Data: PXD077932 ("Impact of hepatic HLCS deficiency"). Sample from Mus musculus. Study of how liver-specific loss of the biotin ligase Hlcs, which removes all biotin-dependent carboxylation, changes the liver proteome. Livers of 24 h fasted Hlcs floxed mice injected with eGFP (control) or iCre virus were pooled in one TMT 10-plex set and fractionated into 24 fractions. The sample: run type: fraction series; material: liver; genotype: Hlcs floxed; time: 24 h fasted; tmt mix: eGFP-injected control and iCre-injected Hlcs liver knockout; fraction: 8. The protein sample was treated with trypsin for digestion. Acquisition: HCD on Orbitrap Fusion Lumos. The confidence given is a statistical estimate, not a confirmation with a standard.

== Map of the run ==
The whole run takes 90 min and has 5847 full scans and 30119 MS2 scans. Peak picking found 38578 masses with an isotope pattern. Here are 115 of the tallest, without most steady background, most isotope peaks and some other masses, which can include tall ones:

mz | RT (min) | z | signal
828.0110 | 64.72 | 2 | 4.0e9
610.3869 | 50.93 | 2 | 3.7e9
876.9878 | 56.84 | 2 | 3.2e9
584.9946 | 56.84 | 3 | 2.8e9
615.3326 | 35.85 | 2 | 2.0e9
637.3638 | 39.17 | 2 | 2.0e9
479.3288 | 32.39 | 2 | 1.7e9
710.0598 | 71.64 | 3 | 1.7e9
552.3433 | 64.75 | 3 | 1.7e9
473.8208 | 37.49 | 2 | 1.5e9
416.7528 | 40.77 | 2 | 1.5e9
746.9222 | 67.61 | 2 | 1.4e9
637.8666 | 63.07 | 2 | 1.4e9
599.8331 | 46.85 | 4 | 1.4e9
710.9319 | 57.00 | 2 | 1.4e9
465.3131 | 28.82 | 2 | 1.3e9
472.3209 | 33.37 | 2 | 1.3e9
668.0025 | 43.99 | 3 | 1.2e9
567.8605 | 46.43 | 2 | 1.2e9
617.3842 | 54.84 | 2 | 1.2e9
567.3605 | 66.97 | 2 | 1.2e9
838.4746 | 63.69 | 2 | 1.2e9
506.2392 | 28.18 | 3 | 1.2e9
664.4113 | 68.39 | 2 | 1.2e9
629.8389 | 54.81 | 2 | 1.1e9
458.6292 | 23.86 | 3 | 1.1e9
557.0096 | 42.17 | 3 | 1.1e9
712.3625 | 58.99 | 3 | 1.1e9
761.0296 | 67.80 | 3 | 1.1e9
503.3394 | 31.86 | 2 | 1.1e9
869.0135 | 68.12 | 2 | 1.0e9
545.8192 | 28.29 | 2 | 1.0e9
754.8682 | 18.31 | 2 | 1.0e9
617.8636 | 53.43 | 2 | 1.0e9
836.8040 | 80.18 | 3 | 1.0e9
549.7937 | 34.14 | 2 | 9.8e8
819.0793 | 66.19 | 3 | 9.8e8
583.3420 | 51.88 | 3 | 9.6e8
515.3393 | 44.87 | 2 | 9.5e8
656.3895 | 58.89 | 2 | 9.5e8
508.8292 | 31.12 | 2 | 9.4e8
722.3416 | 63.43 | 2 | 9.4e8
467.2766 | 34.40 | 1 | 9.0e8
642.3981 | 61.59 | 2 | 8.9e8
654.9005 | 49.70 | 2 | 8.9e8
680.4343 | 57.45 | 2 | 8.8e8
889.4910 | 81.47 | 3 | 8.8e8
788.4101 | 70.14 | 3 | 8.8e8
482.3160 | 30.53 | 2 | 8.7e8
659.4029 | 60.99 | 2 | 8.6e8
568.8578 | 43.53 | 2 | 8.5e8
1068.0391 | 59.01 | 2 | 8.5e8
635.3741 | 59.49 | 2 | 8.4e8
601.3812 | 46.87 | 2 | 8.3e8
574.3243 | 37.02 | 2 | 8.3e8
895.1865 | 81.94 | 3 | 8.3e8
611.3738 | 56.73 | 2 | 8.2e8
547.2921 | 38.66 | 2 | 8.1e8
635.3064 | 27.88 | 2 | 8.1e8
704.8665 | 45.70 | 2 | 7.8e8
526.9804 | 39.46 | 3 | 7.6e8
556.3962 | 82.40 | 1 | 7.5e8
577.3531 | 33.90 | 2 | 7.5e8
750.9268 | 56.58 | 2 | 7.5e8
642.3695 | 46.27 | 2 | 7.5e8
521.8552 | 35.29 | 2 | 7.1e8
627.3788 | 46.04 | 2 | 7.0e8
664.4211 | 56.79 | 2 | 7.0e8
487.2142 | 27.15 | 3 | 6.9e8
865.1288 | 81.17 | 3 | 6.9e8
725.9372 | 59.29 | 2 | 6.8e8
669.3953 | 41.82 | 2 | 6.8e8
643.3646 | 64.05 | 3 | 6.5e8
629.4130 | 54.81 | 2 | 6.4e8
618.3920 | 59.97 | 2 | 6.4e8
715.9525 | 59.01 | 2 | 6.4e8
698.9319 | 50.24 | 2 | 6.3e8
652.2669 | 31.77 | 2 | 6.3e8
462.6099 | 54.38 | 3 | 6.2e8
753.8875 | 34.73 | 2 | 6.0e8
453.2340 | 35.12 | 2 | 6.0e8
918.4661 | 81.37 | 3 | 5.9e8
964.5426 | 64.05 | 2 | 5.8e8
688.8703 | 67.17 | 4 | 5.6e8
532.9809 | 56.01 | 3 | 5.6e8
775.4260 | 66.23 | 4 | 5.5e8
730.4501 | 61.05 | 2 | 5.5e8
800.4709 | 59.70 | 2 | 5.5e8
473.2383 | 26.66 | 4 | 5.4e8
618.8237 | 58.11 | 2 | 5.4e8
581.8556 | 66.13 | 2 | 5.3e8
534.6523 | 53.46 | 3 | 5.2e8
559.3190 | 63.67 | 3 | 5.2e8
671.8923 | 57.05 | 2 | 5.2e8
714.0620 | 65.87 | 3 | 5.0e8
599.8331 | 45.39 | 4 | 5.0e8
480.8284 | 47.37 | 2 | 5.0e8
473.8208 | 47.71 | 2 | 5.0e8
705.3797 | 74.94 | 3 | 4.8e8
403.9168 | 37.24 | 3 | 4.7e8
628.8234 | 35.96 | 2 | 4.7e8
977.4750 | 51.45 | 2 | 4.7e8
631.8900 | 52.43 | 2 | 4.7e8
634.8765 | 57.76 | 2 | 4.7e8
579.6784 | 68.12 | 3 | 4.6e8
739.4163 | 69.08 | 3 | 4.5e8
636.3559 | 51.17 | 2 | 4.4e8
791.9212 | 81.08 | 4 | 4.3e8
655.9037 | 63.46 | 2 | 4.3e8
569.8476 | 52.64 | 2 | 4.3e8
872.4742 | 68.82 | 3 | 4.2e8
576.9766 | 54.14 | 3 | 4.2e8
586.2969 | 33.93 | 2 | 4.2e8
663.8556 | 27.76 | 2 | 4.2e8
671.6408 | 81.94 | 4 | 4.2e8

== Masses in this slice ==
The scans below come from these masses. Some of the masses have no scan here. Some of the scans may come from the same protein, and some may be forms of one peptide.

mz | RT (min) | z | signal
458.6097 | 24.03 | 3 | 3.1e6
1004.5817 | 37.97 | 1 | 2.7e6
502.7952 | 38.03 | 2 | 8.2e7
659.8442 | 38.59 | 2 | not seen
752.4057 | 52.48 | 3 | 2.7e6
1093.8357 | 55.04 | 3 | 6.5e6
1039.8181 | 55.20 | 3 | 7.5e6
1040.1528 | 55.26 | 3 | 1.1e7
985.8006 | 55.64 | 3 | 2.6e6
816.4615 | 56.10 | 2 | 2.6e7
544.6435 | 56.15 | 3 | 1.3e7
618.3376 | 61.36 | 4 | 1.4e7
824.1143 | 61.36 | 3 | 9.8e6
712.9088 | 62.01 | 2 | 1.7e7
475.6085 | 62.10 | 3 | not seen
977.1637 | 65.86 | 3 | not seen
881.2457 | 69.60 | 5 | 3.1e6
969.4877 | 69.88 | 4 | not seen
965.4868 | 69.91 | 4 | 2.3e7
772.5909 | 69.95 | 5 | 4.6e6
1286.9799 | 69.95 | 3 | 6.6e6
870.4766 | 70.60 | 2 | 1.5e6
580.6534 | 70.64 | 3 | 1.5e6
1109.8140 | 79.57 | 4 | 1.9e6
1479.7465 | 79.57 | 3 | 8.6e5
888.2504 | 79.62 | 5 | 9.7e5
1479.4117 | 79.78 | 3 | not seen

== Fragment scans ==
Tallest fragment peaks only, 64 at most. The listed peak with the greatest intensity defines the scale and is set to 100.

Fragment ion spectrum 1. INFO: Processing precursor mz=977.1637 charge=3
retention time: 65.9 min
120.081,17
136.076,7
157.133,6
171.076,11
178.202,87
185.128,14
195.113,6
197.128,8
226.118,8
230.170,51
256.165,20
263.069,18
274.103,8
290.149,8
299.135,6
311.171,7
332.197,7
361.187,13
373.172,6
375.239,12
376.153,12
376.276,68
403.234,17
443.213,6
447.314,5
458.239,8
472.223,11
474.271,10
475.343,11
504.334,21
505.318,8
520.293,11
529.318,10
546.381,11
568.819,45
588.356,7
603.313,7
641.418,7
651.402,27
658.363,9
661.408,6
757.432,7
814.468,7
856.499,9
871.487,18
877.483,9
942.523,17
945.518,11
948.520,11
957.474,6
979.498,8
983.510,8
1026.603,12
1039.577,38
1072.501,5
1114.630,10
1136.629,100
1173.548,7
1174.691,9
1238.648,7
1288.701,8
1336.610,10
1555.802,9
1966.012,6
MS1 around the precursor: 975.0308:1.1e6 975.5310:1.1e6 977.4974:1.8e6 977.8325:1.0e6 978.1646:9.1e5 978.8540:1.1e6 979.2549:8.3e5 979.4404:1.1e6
Assigned peaks: y1 +K(+229.16) at 376.276, y2 +Q at 504.334, y3 +F at 651.402, y4 +Y at 814.468, y5 +G at 871.487, y6 +A at 942.523, y7 +P at 1039.577, y7++ at 520.293, y8 +P at 1136.629, y8++ at 568.819, b2 +IA at 185.128, b3 +A at 256.165, b4 +F at 403.234, a2 at 157.133, a4 at 375.239, internal PP at 195.113, internal PAG at 226.118, internal AAF at 290.149, internal AFI at 332.197, immonium F at 120.081, immonium Y at 136.076, cleaved tag at 230.170
Top candidate: IAAFIAESM(+15.99)QSC(+57.02)GGQIIPPAGYFQK(+229.16) (very likely)
From: Ethanolamine-phosphate phospho-lyase (Etnppl, Q8BWU8)

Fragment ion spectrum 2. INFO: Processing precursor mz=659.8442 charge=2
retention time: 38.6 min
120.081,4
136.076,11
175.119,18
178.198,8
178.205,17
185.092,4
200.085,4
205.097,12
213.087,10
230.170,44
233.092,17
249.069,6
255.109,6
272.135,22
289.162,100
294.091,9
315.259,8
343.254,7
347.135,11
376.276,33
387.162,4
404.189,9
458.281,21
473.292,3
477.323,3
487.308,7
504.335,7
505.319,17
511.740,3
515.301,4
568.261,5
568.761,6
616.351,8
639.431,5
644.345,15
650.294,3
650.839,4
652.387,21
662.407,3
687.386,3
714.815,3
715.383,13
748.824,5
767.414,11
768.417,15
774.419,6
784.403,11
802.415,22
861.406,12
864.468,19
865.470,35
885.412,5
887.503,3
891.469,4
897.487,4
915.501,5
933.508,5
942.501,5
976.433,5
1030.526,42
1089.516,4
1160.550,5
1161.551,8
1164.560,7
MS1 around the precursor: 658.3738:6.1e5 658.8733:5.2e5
Assigned peaks: y1 +R at 175.119, y2 +N at 289.162, y3 +N(+0.98) at 404.189, y8 at 861.406, y9 +D at 976.433, b1 +(+229.16)-L at 343.254, b2 +D at 458.281, b3 +G at 515.301, b4 +E at 644.345, b5 +A at 715.383, b6 +S at 802.415, b7 +I at 915.501, b8 +N(+0.98) at 1030.526, y2-NH3 at 272.135, y3-NH3 at 387.162, b6-H2O at 784.403, b7-H2O at 897.487, a1 at 315.259, a3 at 487.308, a4 at 616.351, a5 at 687.386, a6 at 774.419, a7 at 887.503, p-H2O++ at 650.839, cleaved tag at 230.170
Top candidate: (+229.16)-LDGEASIN(+0.98)NR (near certain)
From: Activator of 90 kDa heat shock protein ATPase homolog 1 (Ahsa1, Q8BK64)

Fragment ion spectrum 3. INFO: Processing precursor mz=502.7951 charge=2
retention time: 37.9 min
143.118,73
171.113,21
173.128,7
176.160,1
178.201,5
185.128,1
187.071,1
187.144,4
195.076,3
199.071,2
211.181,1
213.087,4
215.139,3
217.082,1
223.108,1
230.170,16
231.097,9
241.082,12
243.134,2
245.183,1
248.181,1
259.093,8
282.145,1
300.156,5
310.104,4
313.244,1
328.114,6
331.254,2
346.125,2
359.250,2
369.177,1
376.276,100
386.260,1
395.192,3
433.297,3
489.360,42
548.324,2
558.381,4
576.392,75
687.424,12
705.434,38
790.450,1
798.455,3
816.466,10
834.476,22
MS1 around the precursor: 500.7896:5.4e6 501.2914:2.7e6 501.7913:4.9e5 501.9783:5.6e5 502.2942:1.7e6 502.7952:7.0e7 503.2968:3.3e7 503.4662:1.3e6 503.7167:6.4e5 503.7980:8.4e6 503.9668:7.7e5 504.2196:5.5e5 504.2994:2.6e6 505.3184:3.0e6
Assigned peaks: y1 +K(+229.16) at 376.276, y2 +L at 489.360, y3 +S at 576.392, y4 +E at 705.434, y5 +E at 834.476, b2 +GI at 171.113, b3 +E at 300.156, y1-NH3 at 359.250, y3-H2O at 558.381, y4-H2O at 687.424, y5-H2O at 816.466, b3-H2O at 282.145, a2 at 143.118, internal ES-H2O at 199.071, internal IE-CO at 215.139, internal ES at 217.082, internal EE-CO at 231.097, internal EE-H2O at 241.082, internal IE at 243.134, internal EE at 259.093, internal EES-H2O at 328.114, internal EES at 346.125, cleaved tag at 230.170
Top candidate: GIEESLK(+229.16) (near certain)
From: Hydroxyacyl-coenzyme A dehydrogenase, mitochondrial (Hadh, Q61425)

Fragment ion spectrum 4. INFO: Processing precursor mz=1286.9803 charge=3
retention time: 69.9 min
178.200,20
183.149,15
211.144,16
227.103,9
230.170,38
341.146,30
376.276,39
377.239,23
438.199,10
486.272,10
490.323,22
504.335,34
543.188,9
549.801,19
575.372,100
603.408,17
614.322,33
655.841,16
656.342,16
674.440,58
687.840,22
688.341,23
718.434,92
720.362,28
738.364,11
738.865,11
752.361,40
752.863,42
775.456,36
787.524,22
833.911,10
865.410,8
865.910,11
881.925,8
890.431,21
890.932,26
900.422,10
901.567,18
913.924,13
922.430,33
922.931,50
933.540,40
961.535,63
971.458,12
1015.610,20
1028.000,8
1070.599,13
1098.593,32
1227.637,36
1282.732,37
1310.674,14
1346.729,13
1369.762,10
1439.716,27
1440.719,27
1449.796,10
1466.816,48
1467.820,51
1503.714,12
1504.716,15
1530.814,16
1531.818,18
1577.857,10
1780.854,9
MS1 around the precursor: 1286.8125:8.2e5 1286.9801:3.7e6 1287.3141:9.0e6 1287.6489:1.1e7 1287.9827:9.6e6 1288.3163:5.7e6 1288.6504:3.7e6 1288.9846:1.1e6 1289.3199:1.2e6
Assigned peaks: y1 +K(+229.16) at 376.276, y2 +Q at 504.335, y3 +A at 575.372, y4 +V at 674.440, y5 +L at 787.524, y6 +N at 901.567, y7 +N at 1015.610, y10 +PSM(+15.99) at 1346.729, y12 +PS at 1530.814, b1 +(+229.16)-F at 377.239, b2 +I at 490.323, b3 +L at 603.408, b4 +D at 718.434, b5 +G at 775.456, b6 +W at 961.535, b7 +H at 1098.593, b7++ at 549.801, b8 +E at 1227.637, b8++ at 614.322, b9++ +M(+15.99) at 687.840, b10 +E at 1503.714, b10++ at 752.361, b12++ +PE at 865.410, b13++ +N at 922.430, y10-CH4SO at 1282.732, y11-CH4SO at 1369.762, y12-CH4SO at 1466.816, b9-CH4SO at 1310.674, b10-CH4SO at 1439.716, b13-NH3++ at 913.924, a6 at 933.540, a7 at 1070.599, internal PL-CO at 183.149, internal PL at 211.144, internal EP at 227.103, internal PEN at 341.146, internal PENP at 438.199, internal PLFQ at 486.272, internal HEM(+15.99)E at 543.188, cleaved tag at 230.170, b9++ 13C at 688.341, b10++ 13C at 752.863, b12++ 13C at 865.910, b13++ 13C at 922.931, b10-CH4SO 13C at 1440.719, y12-CH4SO 13C at 1467.820, b10 13C at 1504.716, y12 13C at 1531.818
Top candidate: (+229.16)-FILDGWHEM(+15.99)EPENPLFQPSPSM(+15.99)NNLVAQK(+229.16) (near certain)
From: Hydroxyacyl-coenzyme A dehydrogenase, mitochondrial (Hadh, Q61425)

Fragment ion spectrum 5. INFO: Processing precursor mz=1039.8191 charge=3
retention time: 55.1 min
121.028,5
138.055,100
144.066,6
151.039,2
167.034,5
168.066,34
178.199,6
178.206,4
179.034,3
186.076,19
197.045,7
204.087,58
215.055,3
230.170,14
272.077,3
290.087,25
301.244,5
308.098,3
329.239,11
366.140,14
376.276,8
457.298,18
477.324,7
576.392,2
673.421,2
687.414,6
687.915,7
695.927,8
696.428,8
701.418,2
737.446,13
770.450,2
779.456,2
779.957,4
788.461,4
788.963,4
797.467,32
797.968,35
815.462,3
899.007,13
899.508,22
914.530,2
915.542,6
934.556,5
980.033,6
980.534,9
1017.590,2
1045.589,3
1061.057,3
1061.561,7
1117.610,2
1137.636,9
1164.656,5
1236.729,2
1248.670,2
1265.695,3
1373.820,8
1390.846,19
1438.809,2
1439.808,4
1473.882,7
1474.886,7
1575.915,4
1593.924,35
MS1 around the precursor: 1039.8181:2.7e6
Assigned peaks: y1 +K(+229.16) at 376.276, y2 +T at 477.324, y3 +V at 576.392, y6 +PFN at 934.556, b1 +(+229.16)-V at 329.239, b2 +Q at 457.298, b4 +PF at 701.418, b5 +N at 815.462, b6 +V at 914.530, y7-NH3 at 1045.589, a1 at 301.244, a4 at 673.421, ox HexNAc fragment at 138.055, ox HexNAc fragment at 144.066, ox HexNAc-2H2O at 168.066, ox HexNAc-H2O at 186.076, ox HexNAc at 204.087, ox NeuGc-H2O at 290.087, ox NeuGc at 308.098, ox HexHexNAc at 366.140, Y0++ at 695.927, Y2++ at 899.007, Y3++ at 980.033, Y4++ at 1061.057, Y0 at 1390.846, Y1 at 1593.924, cleaved tag at 230.170, Y0++ 13C at 696.428, Y2++ 13C at 899.508, Y3++ 13C at 980.534, Y4++ 13C at 1061.561
Top candidate: (+229.16)-VQPFN(+1726.59)VTK(+229.16) (very likely)
From: Lysosome-associated membrane glycoprotein 2 (Lamp2, P17047)

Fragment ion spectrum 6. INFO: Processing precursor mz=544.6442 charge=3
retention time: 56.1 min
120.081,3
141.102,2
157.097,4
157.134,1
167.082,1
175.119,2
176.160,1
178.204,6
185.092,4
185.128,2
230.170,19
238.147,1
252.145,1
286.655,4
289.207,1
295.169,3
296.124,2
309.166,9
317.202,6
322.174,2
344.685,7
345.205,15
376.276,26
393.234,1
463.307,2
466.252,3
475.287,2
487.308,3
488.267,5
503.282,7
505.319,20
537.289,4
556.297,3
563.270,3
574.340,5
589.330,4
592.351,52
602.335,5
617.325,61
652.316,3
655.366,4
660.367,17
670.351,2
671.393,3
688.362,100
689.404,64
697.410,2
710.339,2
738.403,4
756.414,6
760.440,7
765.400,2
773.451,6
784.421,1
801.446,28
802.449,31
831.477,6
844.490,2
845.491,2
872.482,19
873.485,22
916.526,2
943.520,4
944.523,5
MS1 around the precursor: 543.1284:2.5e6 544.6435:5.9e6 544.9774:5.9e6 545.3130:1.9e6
Assigned peaks: y1 +K(+229.16) at 376.276, y2 +E at 505.319, y3 +S at 592.351, y4 +P at 689.404, y4++ at 345.205, y5 +A at 760.440, y6 +A at 831.477, b1 +(+229.16)-S at 317.202, b2 +W at 503.282, b3 +N at 617.325, b4 +A at 688.362, b5 +L at 801.446, b6 +A at 872.482, b7 +A at 943.520, y2-H2O at 487.308, y3-H2O at 574.340, y4-H2O at 671.393, b4-H2O at 670.351, b5-NH3 at 784.421, a1 at 289.207, a2 at 475.287, a3 at 589.330, a4 at 660.367, a5 at 773.451, a6 at 844.490, internal PS-CO at 157.097, internal AL-CO at 157.134, internal PS-H2O at 167.082, internal PS at 185.092, internal AL at 185.128, cleaved tag at 230.170, b7 13C at 944.523
Top candidate: (+229.16)-SWNALAAPSEK(+229.16) (near certain)
From: Cytoplasmic aconitate hydratase (Aco1, P28271)

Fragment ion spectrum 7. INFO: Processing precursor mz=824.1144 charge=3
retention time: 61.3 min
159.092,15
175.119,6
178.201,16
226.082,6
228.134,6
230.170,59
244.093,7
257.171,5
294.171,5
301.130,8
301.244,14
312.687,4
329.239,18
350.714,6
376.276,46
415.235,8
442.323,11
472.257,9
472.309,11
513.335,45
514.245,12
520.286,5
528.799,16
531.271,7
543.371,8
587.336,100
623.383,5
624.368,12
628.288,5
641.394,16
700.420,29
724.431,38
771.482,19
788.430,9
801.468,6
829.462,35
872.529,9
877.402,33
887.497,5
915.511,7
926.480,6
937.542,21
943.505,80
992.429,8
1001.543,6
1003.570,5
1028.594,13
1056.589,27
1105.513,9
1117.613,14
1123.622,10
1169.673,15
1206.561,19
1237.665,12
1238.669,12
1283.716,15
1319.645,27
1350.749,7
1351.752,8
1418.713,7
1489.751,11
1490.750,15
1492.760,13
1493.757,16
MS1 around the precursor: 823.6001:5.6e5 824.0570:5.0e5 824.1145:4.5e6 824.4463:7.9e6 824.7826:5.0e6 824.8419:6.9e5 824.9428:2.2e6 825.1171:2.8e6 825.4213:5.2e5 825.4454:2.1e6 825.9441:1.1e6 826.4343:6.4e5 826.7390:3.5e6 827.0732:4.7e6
Assigned peaks: y1 +K(+229.16) at 376.276, y2 +H at 513.335, y2++ at 257.171, y3 +Q at 641.394, y4 +M(+15.99) at 788.430, y5 +V at 887.497, y6 +N at 1001.543, b2 +K(+229.16)N at 472.309, b3 +D at 587.336, b3++ at 294.171, b4 +I at 700.420, b4++ at 350.714, b5 +E at 829.462, b5++ at 415.235, b6 +N at 943.505, b6++ at 472.257, b7 +I at 1056.589, b7++ at 528.799, b8 +L at 1169.673, b9 +N at 1283.716, y3-H2O at 623.383, y3-NH3 at 624.368, y3-NH3++ at 312.687, y4-CH4SO at 724.431, y6-CH4SO at 937.542, y7-CH4SO at 1123.622, y8-CH4SO at 1237.665, y9-CH4SO at 1350.749, b6-NH3 at 926.480, b7-NH3++ at 520.286, a5 at 801.468, a6 at 915.511, a7 at 1028.594, internal EN-H2O at 226.082, internal NI at 228.134, internal EN at 244.093, internal NW at 301.130, internal NWNV at 514.245, immonium W at 159.092, cleaved tag at 230.170, y8-CH4SO 13C at 1238.669, y9-CH4SO 13C at 1351.752
Top candidate: K(+229.16)NDIENILNWNVM(+15.99)QHK(+229.16) (likely) / (+229.16)-KNDIENILNWNVM(+15.99)QHK(+229.16) (long shot)
The peaks do not settle the modification site.
From: Cytoplasmic aconitate hydratase (Aco1, P28271)

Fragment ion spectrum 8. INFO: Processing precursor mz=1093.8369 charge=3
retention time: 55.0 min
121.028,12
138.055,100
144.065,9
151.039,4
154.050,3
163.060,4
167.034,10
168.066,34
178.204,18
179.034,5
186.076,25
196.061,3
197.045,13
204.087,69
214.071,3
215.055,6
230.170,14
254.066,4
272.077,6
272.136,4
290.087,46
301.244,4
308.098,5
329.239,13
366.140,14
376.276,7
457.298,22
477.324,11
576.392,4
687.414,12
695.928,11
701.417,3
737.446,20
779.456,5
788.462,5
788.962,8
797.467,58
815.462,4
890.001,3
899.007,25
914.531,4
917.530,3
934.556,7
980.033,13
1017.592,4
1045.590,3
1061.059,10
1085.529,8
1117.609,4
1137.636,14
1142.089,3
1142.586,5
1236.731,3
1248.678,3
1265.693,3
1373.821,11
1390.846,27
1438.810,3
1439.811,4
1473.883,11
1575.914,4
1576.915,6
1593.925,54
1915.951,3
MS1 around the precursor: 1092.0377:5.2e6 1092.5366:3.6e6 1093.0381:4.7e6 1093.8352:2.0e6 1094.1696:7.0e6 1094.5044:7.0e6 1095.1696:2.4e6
Assigned peaks: y1 +K(+229.16) at 376.276, y2 +T at 477.324, y3 +V at 576.392, y6 +PFN at 934.556, b1 +(+229.16)-V at 329.239, b2 +Q at 457.298, b4 +PF at 701.417, b5 +N at 815.462, b6 +V at 914.531, y6-NH3 at 917.530, y7-NH3 at 1045.590, a1 at 301.244, ox HexNAc fragment at 138.055, ox HexNAc fragment at 144.065, ox HexNAc-2H2O at 168.066, ox HexNAc-H2O at 186.076, ox HexNAc at 204.087, ox NeuGc-H2O at 290.087, ox NeuGc at 308.098, ox HexHexNAc at 366.140, Y0++ at 695.928, Y1++ at 797.467, Y2++ at 899.007, Y3++ at 980.033, Y4++ at 1061.059, Y5++ at 1142.089, Y0 at 1390.846, Y1 at 1593.925, cleaved tag at 230.170, Y5++ 13C at 1142.586
Top candidate: (+229.16)-VQPFN(+1888.65)VTK(+229.16) (very likely)
From: Lysosome-associated membrane glycoprotein 2 (Lamp2, P17047)

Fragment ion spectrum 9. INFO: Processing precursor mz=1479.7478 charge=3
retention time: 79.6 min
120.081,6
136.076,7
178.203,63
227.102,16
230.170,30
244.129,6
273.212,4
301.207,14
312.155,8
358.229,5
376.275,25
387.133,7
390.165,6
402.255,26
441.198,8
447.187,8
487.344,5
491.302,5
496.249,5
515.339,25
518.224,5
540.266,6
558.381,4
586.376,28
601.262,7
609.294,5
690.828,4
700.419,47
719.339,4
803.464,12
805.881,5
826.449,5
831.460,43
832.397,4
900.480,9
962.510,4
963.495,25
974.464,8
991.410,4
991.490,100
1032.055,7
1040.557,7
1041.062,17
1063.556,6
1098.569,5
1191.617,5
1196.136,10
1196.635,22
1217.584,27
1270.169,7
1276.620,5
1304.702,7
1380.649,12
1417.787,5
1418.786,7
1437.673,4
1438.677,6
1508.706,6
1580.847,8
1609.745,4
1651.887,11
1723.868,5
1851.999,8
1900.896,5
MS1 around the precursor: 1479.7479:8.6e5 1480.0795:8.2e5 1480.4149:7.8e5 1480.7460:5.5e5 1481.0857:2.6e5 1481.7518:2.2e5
Assigned peaks: y1 +K(+229.16) at 376.275, y2 +D at 491.302, y6 at 962.510, y7 +T at 1063.556, y8 +Q at 1191.617, y9 +L at 1304.702, y10 +L at 1417.787, y11 +Y at 1580.847, y12 +A at 1651.887, y12++ at 826.449, y14 +SI at 1851.999, y16++ +EV at 1040.557, y19++ +PVD at 1196.136, b1 +(+229.16)-A at 301.207, b2 +T at 402.255, b3 +I at 515.339, b4 +A at 586.376, b5 +N at 700.419, b6 +M at 831.460, b7 +C(+57.02) at 991.490, b9 +PE at 1217.584, b10 +Y at 1380.649, b11 +G at 1437.673, b12 +A at 1508.706, b13 +T at 1609.745, y16-NH3++ at 1032.055, b7-NH3 at 974.464, a1 at 273.212, a3 at 487.344, a4 at 558.381, a6 at 803.464, a7 at 963.495, internal PE at 227.102, internal ATA at 244.129, internal PVD at 312.155, internal C(+57.02)PE at 387.133, internal PEY at 390.165, internal PVDE at 441.198, internal PEYG at 447.187, internal PEYGA at 518.224, internal PVDEV at 540.266, immonium F at 120.081, immonium Y at 136.076, cleaved tag at 230.170, y16++ 13C at 1041.062, y19++ 13C at 1196.635, y10 13C at 1418.786, b11 13C at 1438.677
Top candidate: (+229.16)-ATIANMC(+57.02)PEYGATAAFFPVDEVSIAYLLQTGREEDK(+229.16) as its M+1 isotope (near certain)
From: Cytoplasmic aconitate hydratase (Aco1, P28271)

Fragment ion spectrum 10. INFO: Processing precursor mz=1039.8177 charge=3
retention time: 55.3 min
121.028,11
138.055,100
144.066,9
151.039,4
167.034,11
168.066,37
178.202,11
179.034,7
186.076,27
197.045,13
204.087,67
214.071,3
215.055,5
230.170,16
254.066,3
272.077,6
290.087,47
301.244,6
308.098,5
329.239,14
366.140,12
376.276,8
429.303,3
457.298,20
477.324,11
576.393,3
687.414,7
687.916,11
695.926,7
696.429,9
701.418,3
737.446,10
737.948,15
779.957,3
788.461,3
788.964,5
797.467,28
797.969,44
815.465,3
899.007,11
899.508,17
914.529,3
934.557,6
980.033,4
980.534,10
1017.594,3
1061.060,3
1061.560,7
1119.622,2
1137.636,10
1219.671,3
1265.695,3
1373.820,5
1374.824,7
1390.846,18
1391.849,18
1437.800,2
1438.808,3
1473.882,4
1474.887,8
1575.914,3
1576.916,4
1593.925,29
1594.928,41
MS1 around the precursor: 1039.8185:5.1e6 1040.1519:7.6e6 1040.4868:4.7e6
Assigned peaks: y1 +K(+229.16) at 376.276, y2 +T at 477.324, y3 +V at 576.393, y6 +PFN at 934.557, b1 +(+229.16)-V at 329.239, b2 +Q at 457.298, b4 +PF at 701.418, b5 +N at 815.465, b6 +V at 914.529, a1 at 301.244, a2 at 429.303, ox HexNAc fragment at 138.055, ox HexNAc fragment at 144.066, ox HexNAc-2H2O at 168.066, ox HexNAc-H2O at 186.076, ox HexNAc at 204.087, ox NeuGc-H2O at 290.087, ox NeuGc at 308.098, ox HexHexNAc at 366.140, Y0++ at 695.926, Y1++ at 797.467, Y2++ at 899.007, Y3++ at 980.033, Y4++ at 1061.060, Y0 at 1390.846, Y1 at 1593.925, cleaved tag at 230.170, Y0++ 13C at 696.429, Y1++ 13C at 797.969, Y2++ 13C at 899.508, Y4++ 13C at 1061.560, Y0 13C at 1391.849, Y1 13C at 1594.928
Top candidate: (+229.16)-VQPFN(+1726.59)VTK(+229.16) (very likely)
From: Lysosome-associated membrane glycoprotein 2 (Lamp2, P17047)

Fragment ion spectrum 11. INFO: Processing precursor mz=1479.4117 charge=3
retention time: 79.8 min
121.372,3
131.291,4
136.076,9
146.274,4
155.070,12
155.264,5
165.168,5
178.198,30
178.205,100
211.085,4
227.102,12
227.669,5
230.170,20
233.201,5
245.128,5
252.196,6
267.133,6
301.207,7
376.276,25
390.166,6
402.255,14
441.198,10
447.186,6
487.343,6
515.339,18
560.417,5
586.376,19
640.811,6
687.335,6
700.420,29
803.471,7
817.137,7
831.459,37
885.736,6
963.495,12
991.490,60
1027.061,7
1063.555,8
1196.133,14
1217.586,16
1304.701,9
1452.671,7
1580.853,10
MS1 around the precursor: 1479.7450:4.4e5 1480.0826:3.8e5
Assigned peaks: y1 +K(+229.16) at 376.276, y7 at 1063.555, y9 +LQ at 1304.701, y11 +YL at 1580.853, y19++ at 1196.133, b1 +(+229.16)-A at 301.207, b2 +T at 402.255, b3 +I at 515.339, b4 +A at 586.376, b5 +N at 700.420, b6 +M at 831.459, b7 +C(+57.02) at 991.490, b9 +PE at 1217.586, a3 at 487.343, a7 at 963.495, internal PE at 227.102, internal FP at 245.128, internal PEY at 390.166, internal PVDE at 441.198, internal PEYG at 447.186, immonium Y at 136.076, cleaved tag at 230.170
Top candidate: (+229.16)-ATIANMC(+57.02)PEYGATAAFFPVDEVSIAYLLQTGREEDK(+229.16) (very likely)
From: Cytoplasmic aconitate hydratase (Aco1, P28271)

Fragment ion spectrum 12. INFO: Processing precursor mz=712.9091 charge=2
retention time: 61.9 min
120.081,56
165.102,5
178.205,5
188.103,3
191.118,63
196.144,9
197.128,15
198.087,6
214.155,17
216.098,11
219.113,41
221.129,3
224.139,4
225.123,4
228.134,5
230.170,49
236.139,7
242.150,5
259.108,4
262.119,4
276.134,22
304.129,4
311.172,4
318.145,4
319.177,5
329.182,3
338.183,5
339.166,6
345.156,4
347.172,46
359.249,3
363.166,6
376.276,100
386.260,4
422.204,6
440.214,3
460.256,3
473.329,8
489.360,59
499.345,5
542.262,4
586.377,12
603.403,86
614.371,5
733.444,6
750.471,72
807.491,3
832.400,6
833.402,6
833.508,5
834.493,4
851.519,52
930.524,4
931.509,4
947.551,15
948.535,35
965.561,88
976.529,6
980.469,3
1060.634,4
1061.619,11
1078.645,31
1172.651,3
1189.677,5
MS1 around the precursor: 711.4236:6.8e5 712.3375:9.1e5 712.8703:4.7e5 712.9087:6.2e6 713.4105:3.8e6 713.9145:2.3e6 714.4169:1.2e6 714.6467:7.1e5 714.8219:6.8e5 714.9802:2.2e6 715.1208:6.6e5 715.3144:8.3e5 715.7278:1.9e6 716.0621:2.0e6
Assigned peaks: y1 +K(+229.16) at 376.276, y2 +L at 489.360, y3 +N at 603.403, y4 +F at 750.471, y5 +T at 851.519, y6 +N at 965.561, y7 +I at 1078.645, b2 +AF at 219.113, b3 +Q at 347.172, b4 +I at 460.256, y1-NH3 at 359.249, y3-NH3 at 586.377, y4-NH3 at 733.444, y5-H2O at 833.508, y5-NH3 at 834.493, y6-H2O at 947.551, y6-NH3 at 948.535, y7-H2O at 1060.634, y7-NH3 at 1061.619, y8-NH3 at 1189.677, a2 at 191.118, a3 at 319.177, internal NT-CO at 188.103, internal NT-H2O at 198.087, internal QI-CO at 214.155, internal NT at 216.098, internal IN at 228.134, internal QI at 242.150, internal FN at 262.119, internal FQ at 276.134, internal INT-H2O at 311.172, internal INT at 329.182, internal NTF-H2O at 345.156, internal NTF at 363.166, immonium F at 120.081, cleaved tag at 230.170
Top candidate: AFQINTFNLK(+229.16) (near certain)
From: Lysosome-associated membrane glycoprotein 2 (Lamp2, P17047)

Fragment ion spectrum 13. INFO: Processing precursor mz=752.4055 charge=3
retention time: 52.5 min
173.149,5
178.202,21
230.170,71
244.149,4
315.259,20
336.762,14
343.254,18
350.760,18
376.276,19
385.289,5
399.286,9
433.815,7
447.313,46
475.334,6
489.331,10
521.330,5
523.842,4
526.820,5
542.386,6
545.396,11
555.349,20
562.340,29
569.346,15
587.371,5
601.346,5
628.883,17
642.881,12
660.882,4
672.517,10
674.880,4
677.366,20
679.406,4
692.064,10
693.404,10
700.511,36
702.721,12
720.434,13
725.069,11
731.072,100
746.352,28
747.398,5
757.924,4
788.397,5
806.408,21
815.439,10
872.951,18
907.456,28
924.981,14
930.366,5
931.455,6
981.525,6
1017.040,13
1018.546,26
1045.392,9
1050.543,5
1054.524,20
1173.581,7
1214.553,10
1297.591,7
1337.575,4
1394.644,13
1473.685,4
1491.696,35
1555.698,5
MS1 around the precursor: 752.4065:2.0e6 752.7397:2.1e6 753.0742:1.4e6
Assigned peaks: y1 +K(+229.16) at 376.276, y2 +A at 447.313, y3 +D at 562.340, y4 +D at 677.366, y5 +E at 806.408, y6 +T at 907.456, y7 +F at 1054.524, y8 +C(+57.02) at 1214.553, y11 +PPM(+15.99) at 1555.698, b1 +(+229.16)-I at 343.254, b2 +K(+229.16) at 700.511, b2++ at 350.760, b3++ +P at 399.286, b5++ +PM(+15.99) at 521.330, b6++ +C(+57.02) at 601.346, b7++ +F at 674.880, y5-H2O at 788.397, y9-CH4SO at 1297.591, y10-CH4SO at 1394.644, y11-CH4SO at 1491.696, a1 at 315.259, a2 at 672.517, p-CH4SO+++ at 731.072, cleaved tag at 230.170
Top candidate: (+229.16)-IK(+229.16)PPM(+15.99)C(+57.02)FTEDDAK(+229.16) (near certain)
From: Ethanolamine-phosphate phospho-lyase (Etnppl, Q8BWU8)

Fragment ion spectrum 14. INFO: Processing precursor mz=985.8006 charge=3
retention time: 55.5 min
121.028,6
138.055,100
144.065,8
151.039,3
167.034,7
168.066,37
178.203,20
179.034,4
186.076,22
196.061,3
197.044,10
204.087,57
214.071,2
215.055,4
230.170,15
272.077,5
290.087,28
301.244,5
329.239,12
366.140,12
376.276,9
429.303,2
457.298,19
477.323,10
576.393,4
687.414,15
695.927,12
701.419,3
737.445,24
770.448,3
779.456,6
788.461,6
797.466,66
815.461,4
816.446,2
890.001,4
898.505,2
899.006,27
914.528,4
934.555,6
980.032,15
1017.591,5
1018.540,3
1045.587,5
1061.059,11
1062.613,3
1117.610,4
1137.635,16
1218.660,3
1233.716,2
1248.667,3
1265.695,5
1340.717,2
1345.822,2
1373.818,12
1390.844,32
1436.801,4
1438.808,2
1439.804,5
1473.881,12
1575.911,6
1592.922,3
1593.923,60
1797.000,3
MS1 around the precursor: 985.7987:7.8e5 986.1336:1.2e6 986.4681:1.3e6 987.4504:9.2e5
Assigned peaks: y1 +K(+229.16) at 376.276, y2 +T at 477.323, y3 +V at 576.393, y6 +PFN at 934.555, y7 +Q at 1062.613, b1 +(+229.16)-V at 329.239, b2 +Q at 457.298, b4 +PF at 701.419, b5 +N at 815.461, b6 +V at 914.528, y7-NH3 at 1045.587, a1 at 301.244, a2 at 429.303, ox HexNAc fragment at 138.055, ox HexNAc fragment at 144.065, ox HexNAc-2H2O at 168.066, ox HexNAc-H2O at 186.076, ox HexNAc at 204.087, ox NeuGc-H2O at 290.087, ox HexHexNAc at 366.140, Y0++ at 695.927, Y2++ at 899.006, Y3++ at 980.032, Y4++ at 1061.059, Y0 at 1390.844, Y1 at 1593.923, Y2 at 1797.000, cleaved tag at 230.170
Top candidate: (+229.16)-VQPFN(+1564.54)VTK(+229.16) (very likely)
From: Lysosome-associated membrane glycoprotein 2 (Lamp2, P17047)

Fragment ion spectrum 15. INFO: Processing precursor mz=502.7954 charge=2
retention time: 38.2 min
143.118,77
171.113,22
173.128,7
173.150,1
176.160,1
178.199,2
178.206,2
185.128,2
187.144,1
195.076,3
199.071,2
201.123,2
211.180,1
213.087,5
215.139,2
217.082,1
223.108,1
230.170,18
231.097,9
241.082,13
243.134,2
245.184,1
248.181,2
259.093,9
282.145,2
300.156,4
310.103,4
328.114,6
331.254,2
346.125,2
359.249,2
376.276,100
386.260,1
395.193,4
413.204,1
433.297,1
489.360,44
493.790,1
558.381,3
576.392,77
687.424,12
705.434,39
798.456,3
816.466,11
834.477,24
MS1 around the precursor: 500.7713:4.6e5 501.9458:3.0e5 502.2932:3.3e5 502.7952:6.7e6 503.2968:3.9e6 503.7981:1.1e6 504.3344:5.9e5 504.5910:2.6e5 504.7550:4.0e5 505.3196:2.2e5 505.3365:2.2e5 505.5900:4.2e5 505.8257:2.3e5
Same precursor as scan 3 and at about the same time. The peaks in common include that scan's b2, b3, y1, y2, y3, y4 and y5.
Assigned peaks: y1 +K(+229.16) at 376.276, y2 +L at 489.360, y3 +S at 576.392, y4 +E at 705.434, y5 +E at 834.477, b2 +GI at 171.113, b3 +E at 300.156, y1-NH3 at 359.249, y3-H2O at 558.381, y4-H2O at 687.424, y5-H2O at 816.466, b3-H2O at 282.145, a2 at 143.118, p-H2O++ at 493.790, internal SL-CO at 173.128, internal ES-H2O at 199.071, internal SL at 201.123, internal IE-CO at 215.139, internal ES at 217.082, internal EE-CO at 231.097, internal EE-H2O at 241.082, internal IE at 243.134, internal EE at 259.093, internal EES-H2O at 328.114, internal EES at 346.125, cleaved tag at 230.170
Top candidate: GIEESLK(+229.16) (near certain)
From: Hydroxyacyl-coenzyme A dehydrogenase, mitochondrial (Hadh, Q61425)

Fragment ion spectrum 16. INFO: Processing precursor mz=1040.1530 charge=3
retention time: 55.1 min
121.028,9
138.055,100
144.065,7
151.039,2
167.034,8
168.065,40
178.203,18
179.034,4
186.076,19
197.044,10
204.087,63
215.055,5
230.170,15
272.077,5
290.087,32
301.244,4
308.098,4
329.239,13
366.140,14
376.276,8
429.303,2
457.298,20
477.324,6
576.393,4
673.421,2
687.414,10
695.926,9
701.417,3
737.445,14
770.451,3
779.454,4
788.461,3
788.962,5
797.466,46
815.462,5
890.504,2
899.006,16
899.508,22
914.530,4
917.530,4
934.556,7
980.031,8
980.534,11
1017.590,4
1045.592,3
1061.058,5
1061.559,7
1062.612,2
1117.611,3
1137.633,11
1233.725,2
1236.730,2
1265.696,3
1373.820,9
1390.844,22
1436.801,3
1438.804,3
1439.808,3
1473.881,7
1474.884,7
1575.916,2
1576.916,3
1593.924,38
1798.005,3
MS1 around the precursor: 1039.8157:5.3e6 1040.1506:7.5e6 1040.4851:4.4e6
Assigned peaks: y1 +K(+229.16) at 376.276, y2 +T at 477.324, y3 +V at 576.393, y6 +PFN at 934.556, y7 +Q at 1062.612, b1 +(+229.16)-V at 329.239, b2 +Q at 457.298, b4 +PF at 701.417, b5 +N at 815.462, b6 +V at 914.530, y6-NH3 at 917.530, y7-NH3 at 1045.592, a1 at 301.244, a2 at 429.303, a4 at 673.421, ox HexNAc fragment at 138.055, ox HexNAc fragment at 144.065, ox HexNAc-2H2O at 168.065, ox HexNAc-H2O at 186.076, ox HexNAc at 204.087, ox NeuGc-H2O at 290.087, ox NeuGc at 308.098, ox HexHexNAc at 366.140, Y0++ at 695.926, Y2++ at 899.006, Y3++ at 980.031, Y4++ at 1061.058, Y0 at 1390.844, Y1 at 1593.924, cleaved tag at 230.170, Y2++ 13C at 899.508, Y3++ 13C at 980.534, Y4++ 13C at 1061.559
Top candidate: (+229.16)-VQPFN(+1726.59)VTK(+229.16) as its M+1 isotope (very likely)
From: Lysosome-associated membrane glycoprotein 2 (Lamp2, P17047)

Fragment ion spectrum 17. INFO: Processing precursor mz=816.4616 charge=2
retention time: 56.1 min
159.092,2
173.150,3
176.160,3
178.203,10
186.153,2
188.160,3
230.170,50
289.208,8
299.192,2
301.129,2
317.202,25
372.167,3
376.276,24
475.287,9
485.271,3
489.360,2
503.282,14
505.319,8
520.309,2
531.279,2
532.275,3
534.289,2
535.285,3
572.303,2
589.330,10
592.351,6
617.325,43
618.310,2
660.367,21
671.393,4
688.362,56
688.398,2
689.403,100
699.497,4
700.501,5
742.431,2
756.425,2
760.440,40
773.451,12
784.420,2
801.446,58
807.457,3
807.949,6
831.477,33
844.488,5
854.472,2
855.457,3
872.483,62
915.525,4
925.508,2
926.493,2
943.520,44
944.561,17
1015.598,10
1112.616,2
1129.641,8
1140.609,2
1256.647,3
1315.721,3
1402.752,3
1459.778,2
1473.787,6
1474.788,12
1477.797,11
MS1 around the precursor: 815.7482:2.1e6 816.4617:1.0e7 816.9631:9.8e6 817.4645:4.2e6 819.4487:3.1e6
The same neutral mass as scan 6, in a different charge state and at about the same time. Recurring here: scan 6's b6, b7, y1, y2, y3, y4, y5 and y6.
Assigned peaks: y1 +K(+229.16) at 376.276, y2 +E at 505.319, y3 +S at 592.351, y4 +P at 689.403, y5 +A at 760.440, y6 +A at 831.477, y7 +L at 944.561, y8 +A at 1015.598, y9 +N at 1129.641, y10 +W at 1315.721, b1 +(+229.16)-S at 317.202, b2 +W at 503.282, b3 +N at 617.325, b4 +A at 688.362, b5 +L at 801.446, b6 +A at 872.483, b7 +A at 943.520, b10 +PSE at 1256.647, y4-H2O at 671.393, y5-H2O at 742.431, y9-NH3 at 1112.616, b2-H2O at 485.271, b5-NH3 at 784.420, b6-H2O at 854.472, b6-NH3 at 855.457, b7-H2O at 925.508, b7-NH3 at 926.493, a1 at 289.208, a2 at 475.287, a3 at 589.330, a4 at 660.367, a5 at 773.451, a6 at 844.488, a7 at 915.525, p-H2O++ at 807.457, p-NH3++ at 807.949, internal WN at 301.129, internal WNA at 372.167, immonium W at 159.092, cleaved tag at 230.170
Top candidate: (+229.16)-SWNALAAPSEK(+229.16) (near certain)
From: Cytoplasmic aconitate hydratase (Aco1, P28271)

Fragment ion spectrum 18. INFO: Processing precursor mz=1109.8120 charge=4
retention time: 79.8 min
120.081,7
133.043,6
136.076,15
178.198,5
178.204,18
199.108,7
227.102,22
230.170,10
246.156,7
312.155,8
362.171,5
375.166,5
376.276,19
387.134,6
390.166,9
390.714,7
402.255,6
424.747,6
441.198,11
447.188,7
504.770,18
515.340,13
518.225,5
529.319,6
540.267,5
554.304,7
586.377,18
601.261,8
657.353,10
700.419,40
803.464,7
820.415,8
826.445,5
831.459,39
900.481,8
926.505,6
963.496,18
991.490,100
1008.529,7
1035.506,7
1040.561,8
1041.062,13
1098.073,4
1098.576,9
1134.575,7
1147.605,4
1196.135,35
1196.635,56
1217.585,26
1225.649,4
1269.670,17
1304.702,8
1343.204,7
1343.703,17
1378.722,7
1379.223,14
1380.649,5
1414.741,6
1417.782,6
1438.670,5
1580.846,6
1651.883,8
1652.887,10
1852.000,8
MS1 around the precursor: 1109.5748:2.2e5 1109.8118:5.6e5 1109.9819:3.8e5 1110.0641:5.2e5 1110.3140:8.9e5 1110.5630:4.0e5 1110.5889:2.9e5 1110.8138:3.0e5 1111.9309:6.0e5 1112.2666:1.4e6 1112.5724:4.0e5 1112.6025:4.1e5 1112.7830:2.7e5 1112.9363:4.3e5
Same neutral mass as scan 11, at another charge and at about the same time. Recurring here: that scan's b5, b6, b7, b9, y1, y9, y11 and y19++.
Assigned peaks: y1 +K(+229.16) at 376.276, y2++ +D at 246.156, y9 at 1304.702, y10 +L at 1417.782, y11 +Y at 1580.846, y12 +A at 1651.883, y12++ at 826.445, y14 +SI at 1852.000, y14++ at 926.505, y16++ +EV at 1040.561, y17++ +D at 1098.073, y18++ +V at 1147.605, y19++ +P at 1196.135, y20++ +F at 1269.670, y21++ +F at 1343.204, y22++ +A at 1378.722, b2 +(+229.16)-AT at 402.255, b3 +I at 515.340, b4 +A at 586.377, b5 +N at 700.419, b6 +M at 831.459, b7 +C(+57.02) at 991.490, b9 +PE at 1217.585, b10 +Y at 1380.649, a6 at 803.464, a7 at 963.496, internal PE-CO at 199.108, internal PE at 227.102, internal PVD at 312.155, internal C(+57.02)PE at 387.134, internal PEY at 390.166, internal PVDE at 441.198, internal PEYG at 447.188, internal PEYGA at 518.225, internal PVDEV at 540.267, immonium F at 120.081, immonium C(cam) at 133.043, immonium Y at 136.076, cleaved tag at 230.170, y16++ 13C at 1041.062, y17++ 13C at 1098.576, y19++ 13C at 1196.635, y21++ 13C at 1343.703, y22++ 13C at 1379.223, y12 13C at 1652.887
Top candidate: (+229.16)-ATIANMC(+57.02)PEYGATAAFFPVDEVSIAYLLQTGREEDK(+229.16) (near certain)
From: Cytoplasmic aconitate hydratase (Aco1, P28271)

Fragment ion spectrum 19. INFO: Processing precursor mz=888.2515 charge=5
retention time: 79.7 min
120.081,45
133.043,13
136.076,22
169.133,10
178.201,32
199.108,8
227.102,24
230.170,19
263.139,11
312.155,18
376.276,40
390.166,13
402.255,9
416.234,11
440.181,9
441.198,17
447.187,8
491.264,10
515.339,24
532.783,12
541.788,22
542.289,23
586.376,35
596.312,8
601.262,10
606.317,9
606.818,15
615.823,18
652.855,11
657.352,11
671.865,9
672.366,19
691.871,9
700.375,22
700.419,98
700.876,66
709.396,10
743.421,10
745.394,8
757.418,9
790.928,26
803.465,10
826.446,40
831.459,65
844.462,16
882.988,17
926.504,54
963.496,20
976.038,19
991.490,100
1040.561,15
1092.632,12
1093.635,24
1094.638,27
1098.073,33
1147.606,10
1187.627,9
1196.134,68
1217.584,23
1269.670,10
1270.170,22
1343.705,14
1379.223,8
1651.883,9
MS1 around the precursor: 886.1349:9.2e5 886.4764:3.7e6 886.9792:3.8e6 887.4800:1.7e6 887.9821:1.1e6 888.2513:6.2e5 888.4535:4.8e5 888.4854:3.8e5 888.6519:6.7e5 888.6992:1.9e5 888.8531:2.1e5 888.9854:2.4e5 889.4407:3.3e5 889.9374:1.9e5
Assigned peaks: y1 +K(+229.16) at 376.276, y8++ at 596.312, y9++ +L at 652.855, y10++ +L at 709.396, y11++ +Y at 790.928, y12 +A at 1651.883, y12++ at 826.446, y13++ +I at 882.988, y14++ +S at 926.504, y15++ +V at 976.038, y16++ +E at 1040.561, y17++ +D at 1098.073, y18++ +V at 1147.606, y19++ +P at 1196.134, y20++ +F at 1269.670, b2 +(+229.16)-AT at 402.255, b3 +I at 515.339, b4 +A at 586.376, b5 +N at 700.419, b6 +M at 831.459, b7 +C(+57.02) at 991.490, b9 +PE at 1217.584, y10-NH3++ at 700.876, y19-NH3++ at 1187.627, a6 at 803.465, a7 at 963.496, internal PE-CO at 199.108, internal PE at 227.102, internal PVD at 312.155, internal PEY at 390.166, internal PVDE at 441.198, internal PEYG at 447.187, internal FFPV at 491.264, immonium F at 120.081, immonium C(cam) at 133.043, immonium Y at 136.076, cleaved tag at 230.170, y20++ 13C at 1270.170
Top candidate: (+229.16)-ATIANMC(+57.02)PEYGATAAFFPVDEVSIAYLLQTGREEDK(+229.16) as its M+1 isotope (near certain)
From: Cytoplasmic aconitate hydratase (Aco1, P28271)

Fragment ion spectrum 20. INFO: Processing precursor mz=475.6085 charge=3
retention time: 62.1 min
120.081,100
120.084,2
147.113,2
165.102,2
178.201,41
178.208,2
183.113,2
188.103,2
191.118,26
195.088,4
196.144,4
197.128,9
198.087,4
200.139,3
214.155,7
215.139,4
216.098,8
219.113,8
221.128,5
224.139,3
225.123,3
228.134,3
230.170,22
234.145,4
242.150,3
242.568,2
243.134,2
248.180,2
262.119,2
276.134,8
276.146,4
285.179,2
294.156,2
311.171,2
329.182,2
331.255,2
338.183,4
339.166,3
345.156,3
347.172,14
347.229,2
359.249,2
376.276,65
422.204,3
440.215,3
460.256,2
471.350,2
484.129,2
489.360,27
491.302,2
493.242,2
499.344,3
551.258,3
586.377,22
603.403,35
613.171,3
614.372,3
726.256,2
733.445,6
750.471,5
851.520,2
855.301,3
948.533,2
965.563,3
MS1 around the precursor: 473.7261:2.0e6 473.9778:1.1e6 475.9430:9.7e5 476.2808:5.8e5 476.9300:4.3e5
Same neutral mass as scan 12, in a different charge state and at about the same time. Recurring here: that scan's b3, b4, y1, y2, y3, y4, y5 and y6.
Assigned peaks: y1 +K(+229.16) at 376.276, y2 +L at 489.360, y3 +N at 603.403, y4 +F at 750.471, y5 +T at 851.520, y6 +N at 965.563, b2 +AF at 219.113, b3 +Q at 347.172, b4 +I at 460.256, y1-NH3 at 359.249, y2-H2O at 471.350, y3-NH3 at 586.377, y4-NH3 at 733.445, y6-NH3 at 948.533, a2 at 191.118, internal NT-CO at 188.103, internal NT-H2O at 198.087, internal IN-CO at 200.139, internal QI-CO at 214.155, internal NT at 216.098, internal IN at 228.134, internal QI at 242.150, internal FN at 262.119, internal FQ at 276.134, internal INT-H2O at 311.171, internal INT at 329.182, immonium F at 120.081, cleaved tag at 230.170
Top candidate: AFQINTFNLK(+229.16) (near certain)
From: Lysosome-associated membrane glycoprotein 2 (Lamp2, P17047)

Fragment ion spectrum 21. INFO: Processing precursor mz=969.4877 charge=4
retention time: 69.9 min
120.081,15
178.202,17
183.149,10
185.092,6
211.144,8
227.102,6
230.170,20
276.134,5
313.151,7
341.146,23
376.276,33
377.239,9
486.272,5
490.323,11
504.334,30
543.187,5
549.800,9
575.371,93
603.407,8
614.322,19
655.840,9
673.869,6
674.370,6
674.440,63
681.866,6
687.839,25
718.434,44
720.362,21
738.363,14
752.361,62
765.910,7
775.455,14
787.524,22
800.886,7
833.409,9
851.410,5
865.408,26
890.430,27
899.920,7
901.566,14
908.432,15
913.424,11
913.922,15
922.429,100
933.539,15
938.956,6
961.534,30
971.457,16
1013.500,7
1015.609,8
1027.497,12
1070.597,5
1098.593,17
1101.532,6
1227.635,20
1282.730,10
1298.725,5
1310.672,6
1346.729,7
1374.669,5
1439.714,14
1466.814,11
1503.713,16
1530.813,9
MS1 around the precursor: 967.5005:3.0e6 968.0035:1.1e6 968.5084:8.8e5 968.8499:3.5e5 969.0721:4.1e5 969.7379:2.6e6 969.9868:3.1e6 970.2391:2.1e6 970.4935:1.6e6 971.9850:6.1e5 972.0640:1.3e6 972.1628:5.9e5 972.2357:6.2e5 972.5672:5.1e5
Compared with scan 4, the neutral mass is about 16.00 Da heavier. Recurring here: scan 4's b13++, y1, y2, y3, y4, y5, y6 and y7.
Assigned peaks: y1 +K(+229.16) at 376.276, y2 +Q at 504.334, y3 +A at 575.371, y4 +V at 674.440, y5 +L at 787.524, y6 +N at 901.566, y7 +N at 1015.609, y10++ +PSM(+31.99) at 681.866, b1 +(+229.16)-F at 377.239, b2 +I at 490.323, b3 +L at 603.407, b4 +D at 718.434, b5 +G at 775.455, b6 +W at 961.534, b7 +H at 1098.593, b7++ at 549.800, b8 +E at 1227.635, b8++ at 614.322, b9 +M(+15.99) at 1374.669, b9++ at 687.839, b10 +E at 1503.713, b10++ at 752.361, b11++ +P at 800.886, b12++ +E at 865.408, b13++ +N at 922.429, b15++ +PL at 1027.497, b9-CH4SO at 1310.672, b10-CH4SO at 1439.714, b13-H2O++ at 913.424, b13-NH3++ at 913.922, a6 at 933.539, a7 at 1070.597, internal PL-CO at 183.149, internal PS at 185.092, internal PL at 211.144, internal EP at 227.102, internal FQ at 276.134, internal QPS at 313.151, internal PEN at 341.146, internal PLFQ at 486.272, internal HEM(+15.99)E at 543.187, immonium F at 120.081, cleaved tag at 230.170
Top candidate: (+229.16)-FILDGWHEM(+15.99)EPENPLFQPSPSM(+31.99)NNLVAQK(+229.16) (very likely)
From: Hydroxyacyl-coenzyme A dehydrogenase, mitochondrial (Hadh, Q61425)

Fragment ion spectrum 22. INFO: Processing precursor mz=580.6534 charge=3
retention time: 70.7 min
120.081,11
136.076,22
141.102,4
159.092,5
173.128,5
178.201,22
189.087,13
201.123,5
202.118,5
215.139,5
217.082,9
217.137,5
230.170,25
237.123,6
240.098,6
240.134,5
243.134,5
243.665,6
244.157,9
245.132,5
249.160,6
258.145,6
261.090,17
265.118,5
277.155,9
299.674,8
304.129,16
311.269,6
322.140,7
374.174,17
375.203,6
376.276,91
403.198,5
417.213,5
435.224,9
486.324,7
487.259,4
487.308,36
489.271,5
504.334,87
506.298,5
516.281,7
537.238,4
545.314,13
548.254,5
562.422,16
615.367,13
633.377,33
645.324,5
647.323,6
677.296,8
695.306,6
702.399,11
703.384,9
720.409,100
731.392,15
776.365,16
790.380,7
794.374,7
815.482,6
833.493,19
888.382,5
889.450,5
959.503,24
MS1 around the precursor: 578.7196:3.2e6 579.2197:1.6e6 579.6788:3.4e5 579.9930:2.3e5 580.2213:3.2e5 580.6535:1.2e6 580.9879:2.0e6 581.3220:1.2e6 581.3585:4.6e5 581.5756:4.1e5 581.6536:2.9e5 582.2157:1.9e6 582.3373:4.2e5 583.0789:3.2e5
Assigned peaks: y1 +K(+229.16) at 376.276, y2 +Q at 504.334, y3 +E at 633.377, y4 +S at 720.409, y5 +L at 833.493, b3 +VGT at 258.145, b7 at 794.374, y2-H2O at 486.324, y2-NH3 at 487.308, y2-NH3++ at 244.157, y3-H2O at 615.367, y4-H2O at 702.399, y4-NH3 at 703.384, y5-H2O at 815.482, b3-H2O at 240.134, b4-H2O at 403.198, b5-H2O at 516.281, b6-H2O at 647.323, b7-H2O at 776.365, b8-H2O at 889.450, internal LS-CO at 173.128, internal SE-CO at 189.087, internal LS at 201.123, internal EL-CO at 215.139, internal SE at 217.082, internal LM-CO at 217.137, internal TY-CO at 237.123, internal EL at 243.134, internal LM at 245.132, internal YL-CO at 249.160, internal ME at 261.090, internal TY at 265.118, internal YL at 277.155, internal GTY-H2O at 304.129, internal GTY at 322.140, internal LME at 374.174, internal GTYL at 435.224, internal LMEL at 487.259, internal YLME at 537.238, immonium Y at 136.076, cleaved tag at 230.170
Top candidate: VGTYLMELLSEQK(+229.16) (near certain)
From: Ethanolamine-phosphate phospho-lyase (Etnppl, Q8BWU8)

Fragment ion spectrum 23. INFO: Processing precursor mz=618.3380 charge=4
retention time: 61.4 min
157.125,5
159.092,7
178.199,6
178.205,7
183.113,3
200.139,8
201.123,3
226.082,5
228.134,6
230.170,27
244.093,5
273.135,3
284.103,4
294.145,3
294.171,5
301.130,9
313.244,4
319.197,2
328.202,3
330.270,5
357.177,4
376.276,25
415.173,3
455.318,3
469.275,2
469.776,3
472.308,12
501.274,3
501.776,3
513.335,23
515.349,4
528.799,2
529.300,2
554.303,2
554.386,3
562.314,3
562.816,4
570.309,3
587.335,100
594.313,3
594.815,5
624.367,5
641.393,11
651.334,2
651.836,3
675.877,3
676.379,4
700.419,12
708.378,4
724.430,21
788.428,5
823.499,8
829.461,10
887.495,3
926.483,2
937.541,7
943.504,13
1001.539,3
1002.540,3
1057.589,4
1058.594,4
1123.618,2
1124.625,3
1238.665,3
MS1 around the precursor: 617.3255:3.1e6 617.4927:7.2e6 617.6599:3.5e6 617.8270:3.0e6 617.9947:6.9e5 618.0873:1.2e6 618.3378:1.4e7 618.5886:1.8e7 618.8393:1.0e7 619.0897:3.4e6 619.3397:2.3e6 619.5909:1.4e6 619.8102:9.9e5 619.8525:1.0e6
Assigned peaks: y1 +K(+229.16) at 376.276, y2 +H at 513.335, y3 +Q at 641.393, y4 +M(+15.99) at 788.428, y5 +V at 887.495, y6 +N at 1001.539, y6++ at 501.274, y7++ +W at 594.313, y8++ +N at 651.334, b2 +K(+229.16)N at 472.308, b3 +D at 587.335, b3++ at 294.171, b4 +I at 700.419, b5 +E at 829.461, b6 +N at 943.504, b7++ +I at 528.799, y3-NH3 at 624.367, y4-CH4SO at 724.430, y5-CH4SO at 823.499, y6-CH4SO at 937.541, y6-CH4SO++ at 469.275, y7-CH4SO at 1123.618, y7-CH4SO++ at 562.314, b3-NH3 at 570.309, b6-NH3 at 926.483, a1 at 330.270, internal NI-CO at 200.139, internal EN-H2O at 226.082, internal NI at 228.134, internal EN at 244.093, internal NW-CO at 273.135, internal NW at 301.130, internal IEN at 357.177, internal NWN at 415.173, immonium W at 159.092, cleaved tag at 230.170, y6-CH4SO++ 13C at 469.776, y6++ 13C at 501.776, b7++ 13C at 529.300, y8++ 13C at 651.836, y6 13C at 1002.540, y7-CH4SO 13C at 1124.625
Top candidate: K(+229.16)NDIENILNWNVM(+15.99)QHK(+229.16) (toss-up) / (+229.16)-KNDIENILNWNVM(+15.99)QHK(+229.16) (toss-up)
The peaks do not settle the modification site.
From: Cytoplasmic aconitate hydratase (Aco1, P28271)

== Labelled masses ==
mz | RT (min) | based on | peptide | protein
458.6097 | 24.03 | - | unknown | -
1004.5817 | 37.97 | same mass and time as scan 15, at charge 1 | GIEESLK(+229.16) | Hadh
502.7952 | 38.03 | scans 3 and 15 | GIEESLK(+229.16) | Hadh
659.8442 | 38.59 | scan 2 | (+229.16)-LDGEASIN(+0.98)NR | Ahsa1
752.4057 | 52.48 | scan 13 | (+229.16)-IK(+229.16)PPM(+15.99)C(+57.02)FTEDDAK(+229.16) | Etnppl
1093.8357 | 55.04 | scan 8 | (+229.16)-VQPFN(+1888.65)VTK(+229.16) | Lamp2
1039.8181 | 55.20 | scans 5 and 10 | (+229.16)-VQPFN(+1726.59)VTK(+229.16) | Lamp2
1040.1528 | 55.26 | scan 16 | (+229.16)-VQPFN(+1726.59)VTK(+229.16) as its M+1 isotope | Lamp2
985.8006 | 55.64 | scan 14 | (+229.16)-VQPFN(+1564.54)VTK(+229.16) | Lamp2
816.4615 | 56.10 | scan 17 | (+229.16)-SWNALAAPSEK(+229.16) | Aco1
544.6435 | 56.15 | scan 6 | (+229.16)-SWNALAAPSEK(+229.16) | Aco1
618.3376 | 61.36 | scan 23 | K(+229.16)NDIENILNWNVM(+15.99)QHK(+229.16) (site uncertain) | Aco1
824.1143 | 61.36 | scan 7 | K(+229.16)NDIENILNWNVM(+15.99)QHK(+229.16) (site uncertain) | Aco1
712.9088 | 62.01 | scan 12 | AFQINTFNLK(+229.16) | Lamp2
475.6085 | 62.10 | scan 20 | AFQINTFNLK(+229.16) | Lamp2
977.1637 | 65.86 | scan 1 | IAAFIAESM(+15.99)QSC(+57.02)GGQIIPPAGYFQK(+229.16) | Etnppl
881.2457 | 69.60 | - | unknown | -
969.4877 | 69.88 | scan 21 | (+229.16)-FILDGWHEM(+15.99)EPENPLFQPSPSM(+31.99)NNLVAQK(+229.16) | Hadh
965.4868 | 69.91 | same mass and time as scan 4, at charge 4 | (+229.16)-FILDGWHEM(+15.99)EPENPLFQPSPSM(+15.99)NNLVAQK(+229.16) | Hadh
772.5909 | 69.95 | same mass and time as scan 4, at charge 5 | (+229.16)-FILDGWHEM(+15.99)EPENPLFQPSPSM(+15.99)NNLVAQK(+229.16) | Hadh
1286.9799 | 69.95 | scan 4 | (+229.16)-FILDGWHEM(+15.99)EPENPLFQPSPSM(+15.99)NNLVAQK(+229.16) | Hadh
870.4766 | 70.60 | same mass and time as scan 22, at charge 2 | VGTYLMELLSEQK(+229.16) | Etnppl
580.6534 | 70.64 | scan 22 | VGTYLMELLSEQK(+229.16) | Etnppl
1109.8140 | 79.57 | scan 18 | (+229.16)-ATIANMC(+57.02)PEYGATAAFFPVDEVSIAYLLQTGREEDK(+229.16) | Aco1
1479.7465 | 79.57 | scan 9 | (+229.16)-ATIANMC(+57.02)PEYGATAAFFPVDEVSIAYLLQTGREEDK(+229.16) as its M+1 isotope | Aco1
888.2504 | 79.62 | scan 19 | (+229.16)-ATIANMC(+57.02)PEYGATAAFFPVDEVSIAYLLQTGREEDK(+229.16) as its M+1 isotope | Aco1
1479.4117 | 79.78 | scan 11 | (+229.16)-ATIANMC(+57.02)PEYGATAAFFPVDEVSIAYLLQTGREEDK(+229.16) | Aco1

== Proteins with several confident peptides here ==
- Scans 1, 13 and 22: 3 peptides of Ethanolamine-phosphate phospho-lyase (Etnppl, Q8BWU8). These scans cover residues 207-231, 339-351 and 411-423 of its 499 residues.
- Scans 3, 4, 15 and 21: 2 peptides of Hydroxyacyl-coenzyme A dehydrogenase, mitochondrial (Hadh, Q61425). These scans cover residues 69-75 and 272-300 of its 314 residues.
- Scans 5, 8, 10, 12, 14, 16 and 20: 2 peptides of Lysosome-associated membrane glycoprotein 2 (Lamp2, P17047). These scans cover residues 347-364 of its 415 residues.
- Scans 6, 7, 9, 11, 17, 18, 19 and 23: 3 peptides of Cytoplasmic aconitate hydratase (Aco1, P28271). These scans cover residues 57-72, 294-329 and 622-632 of its 889 residues.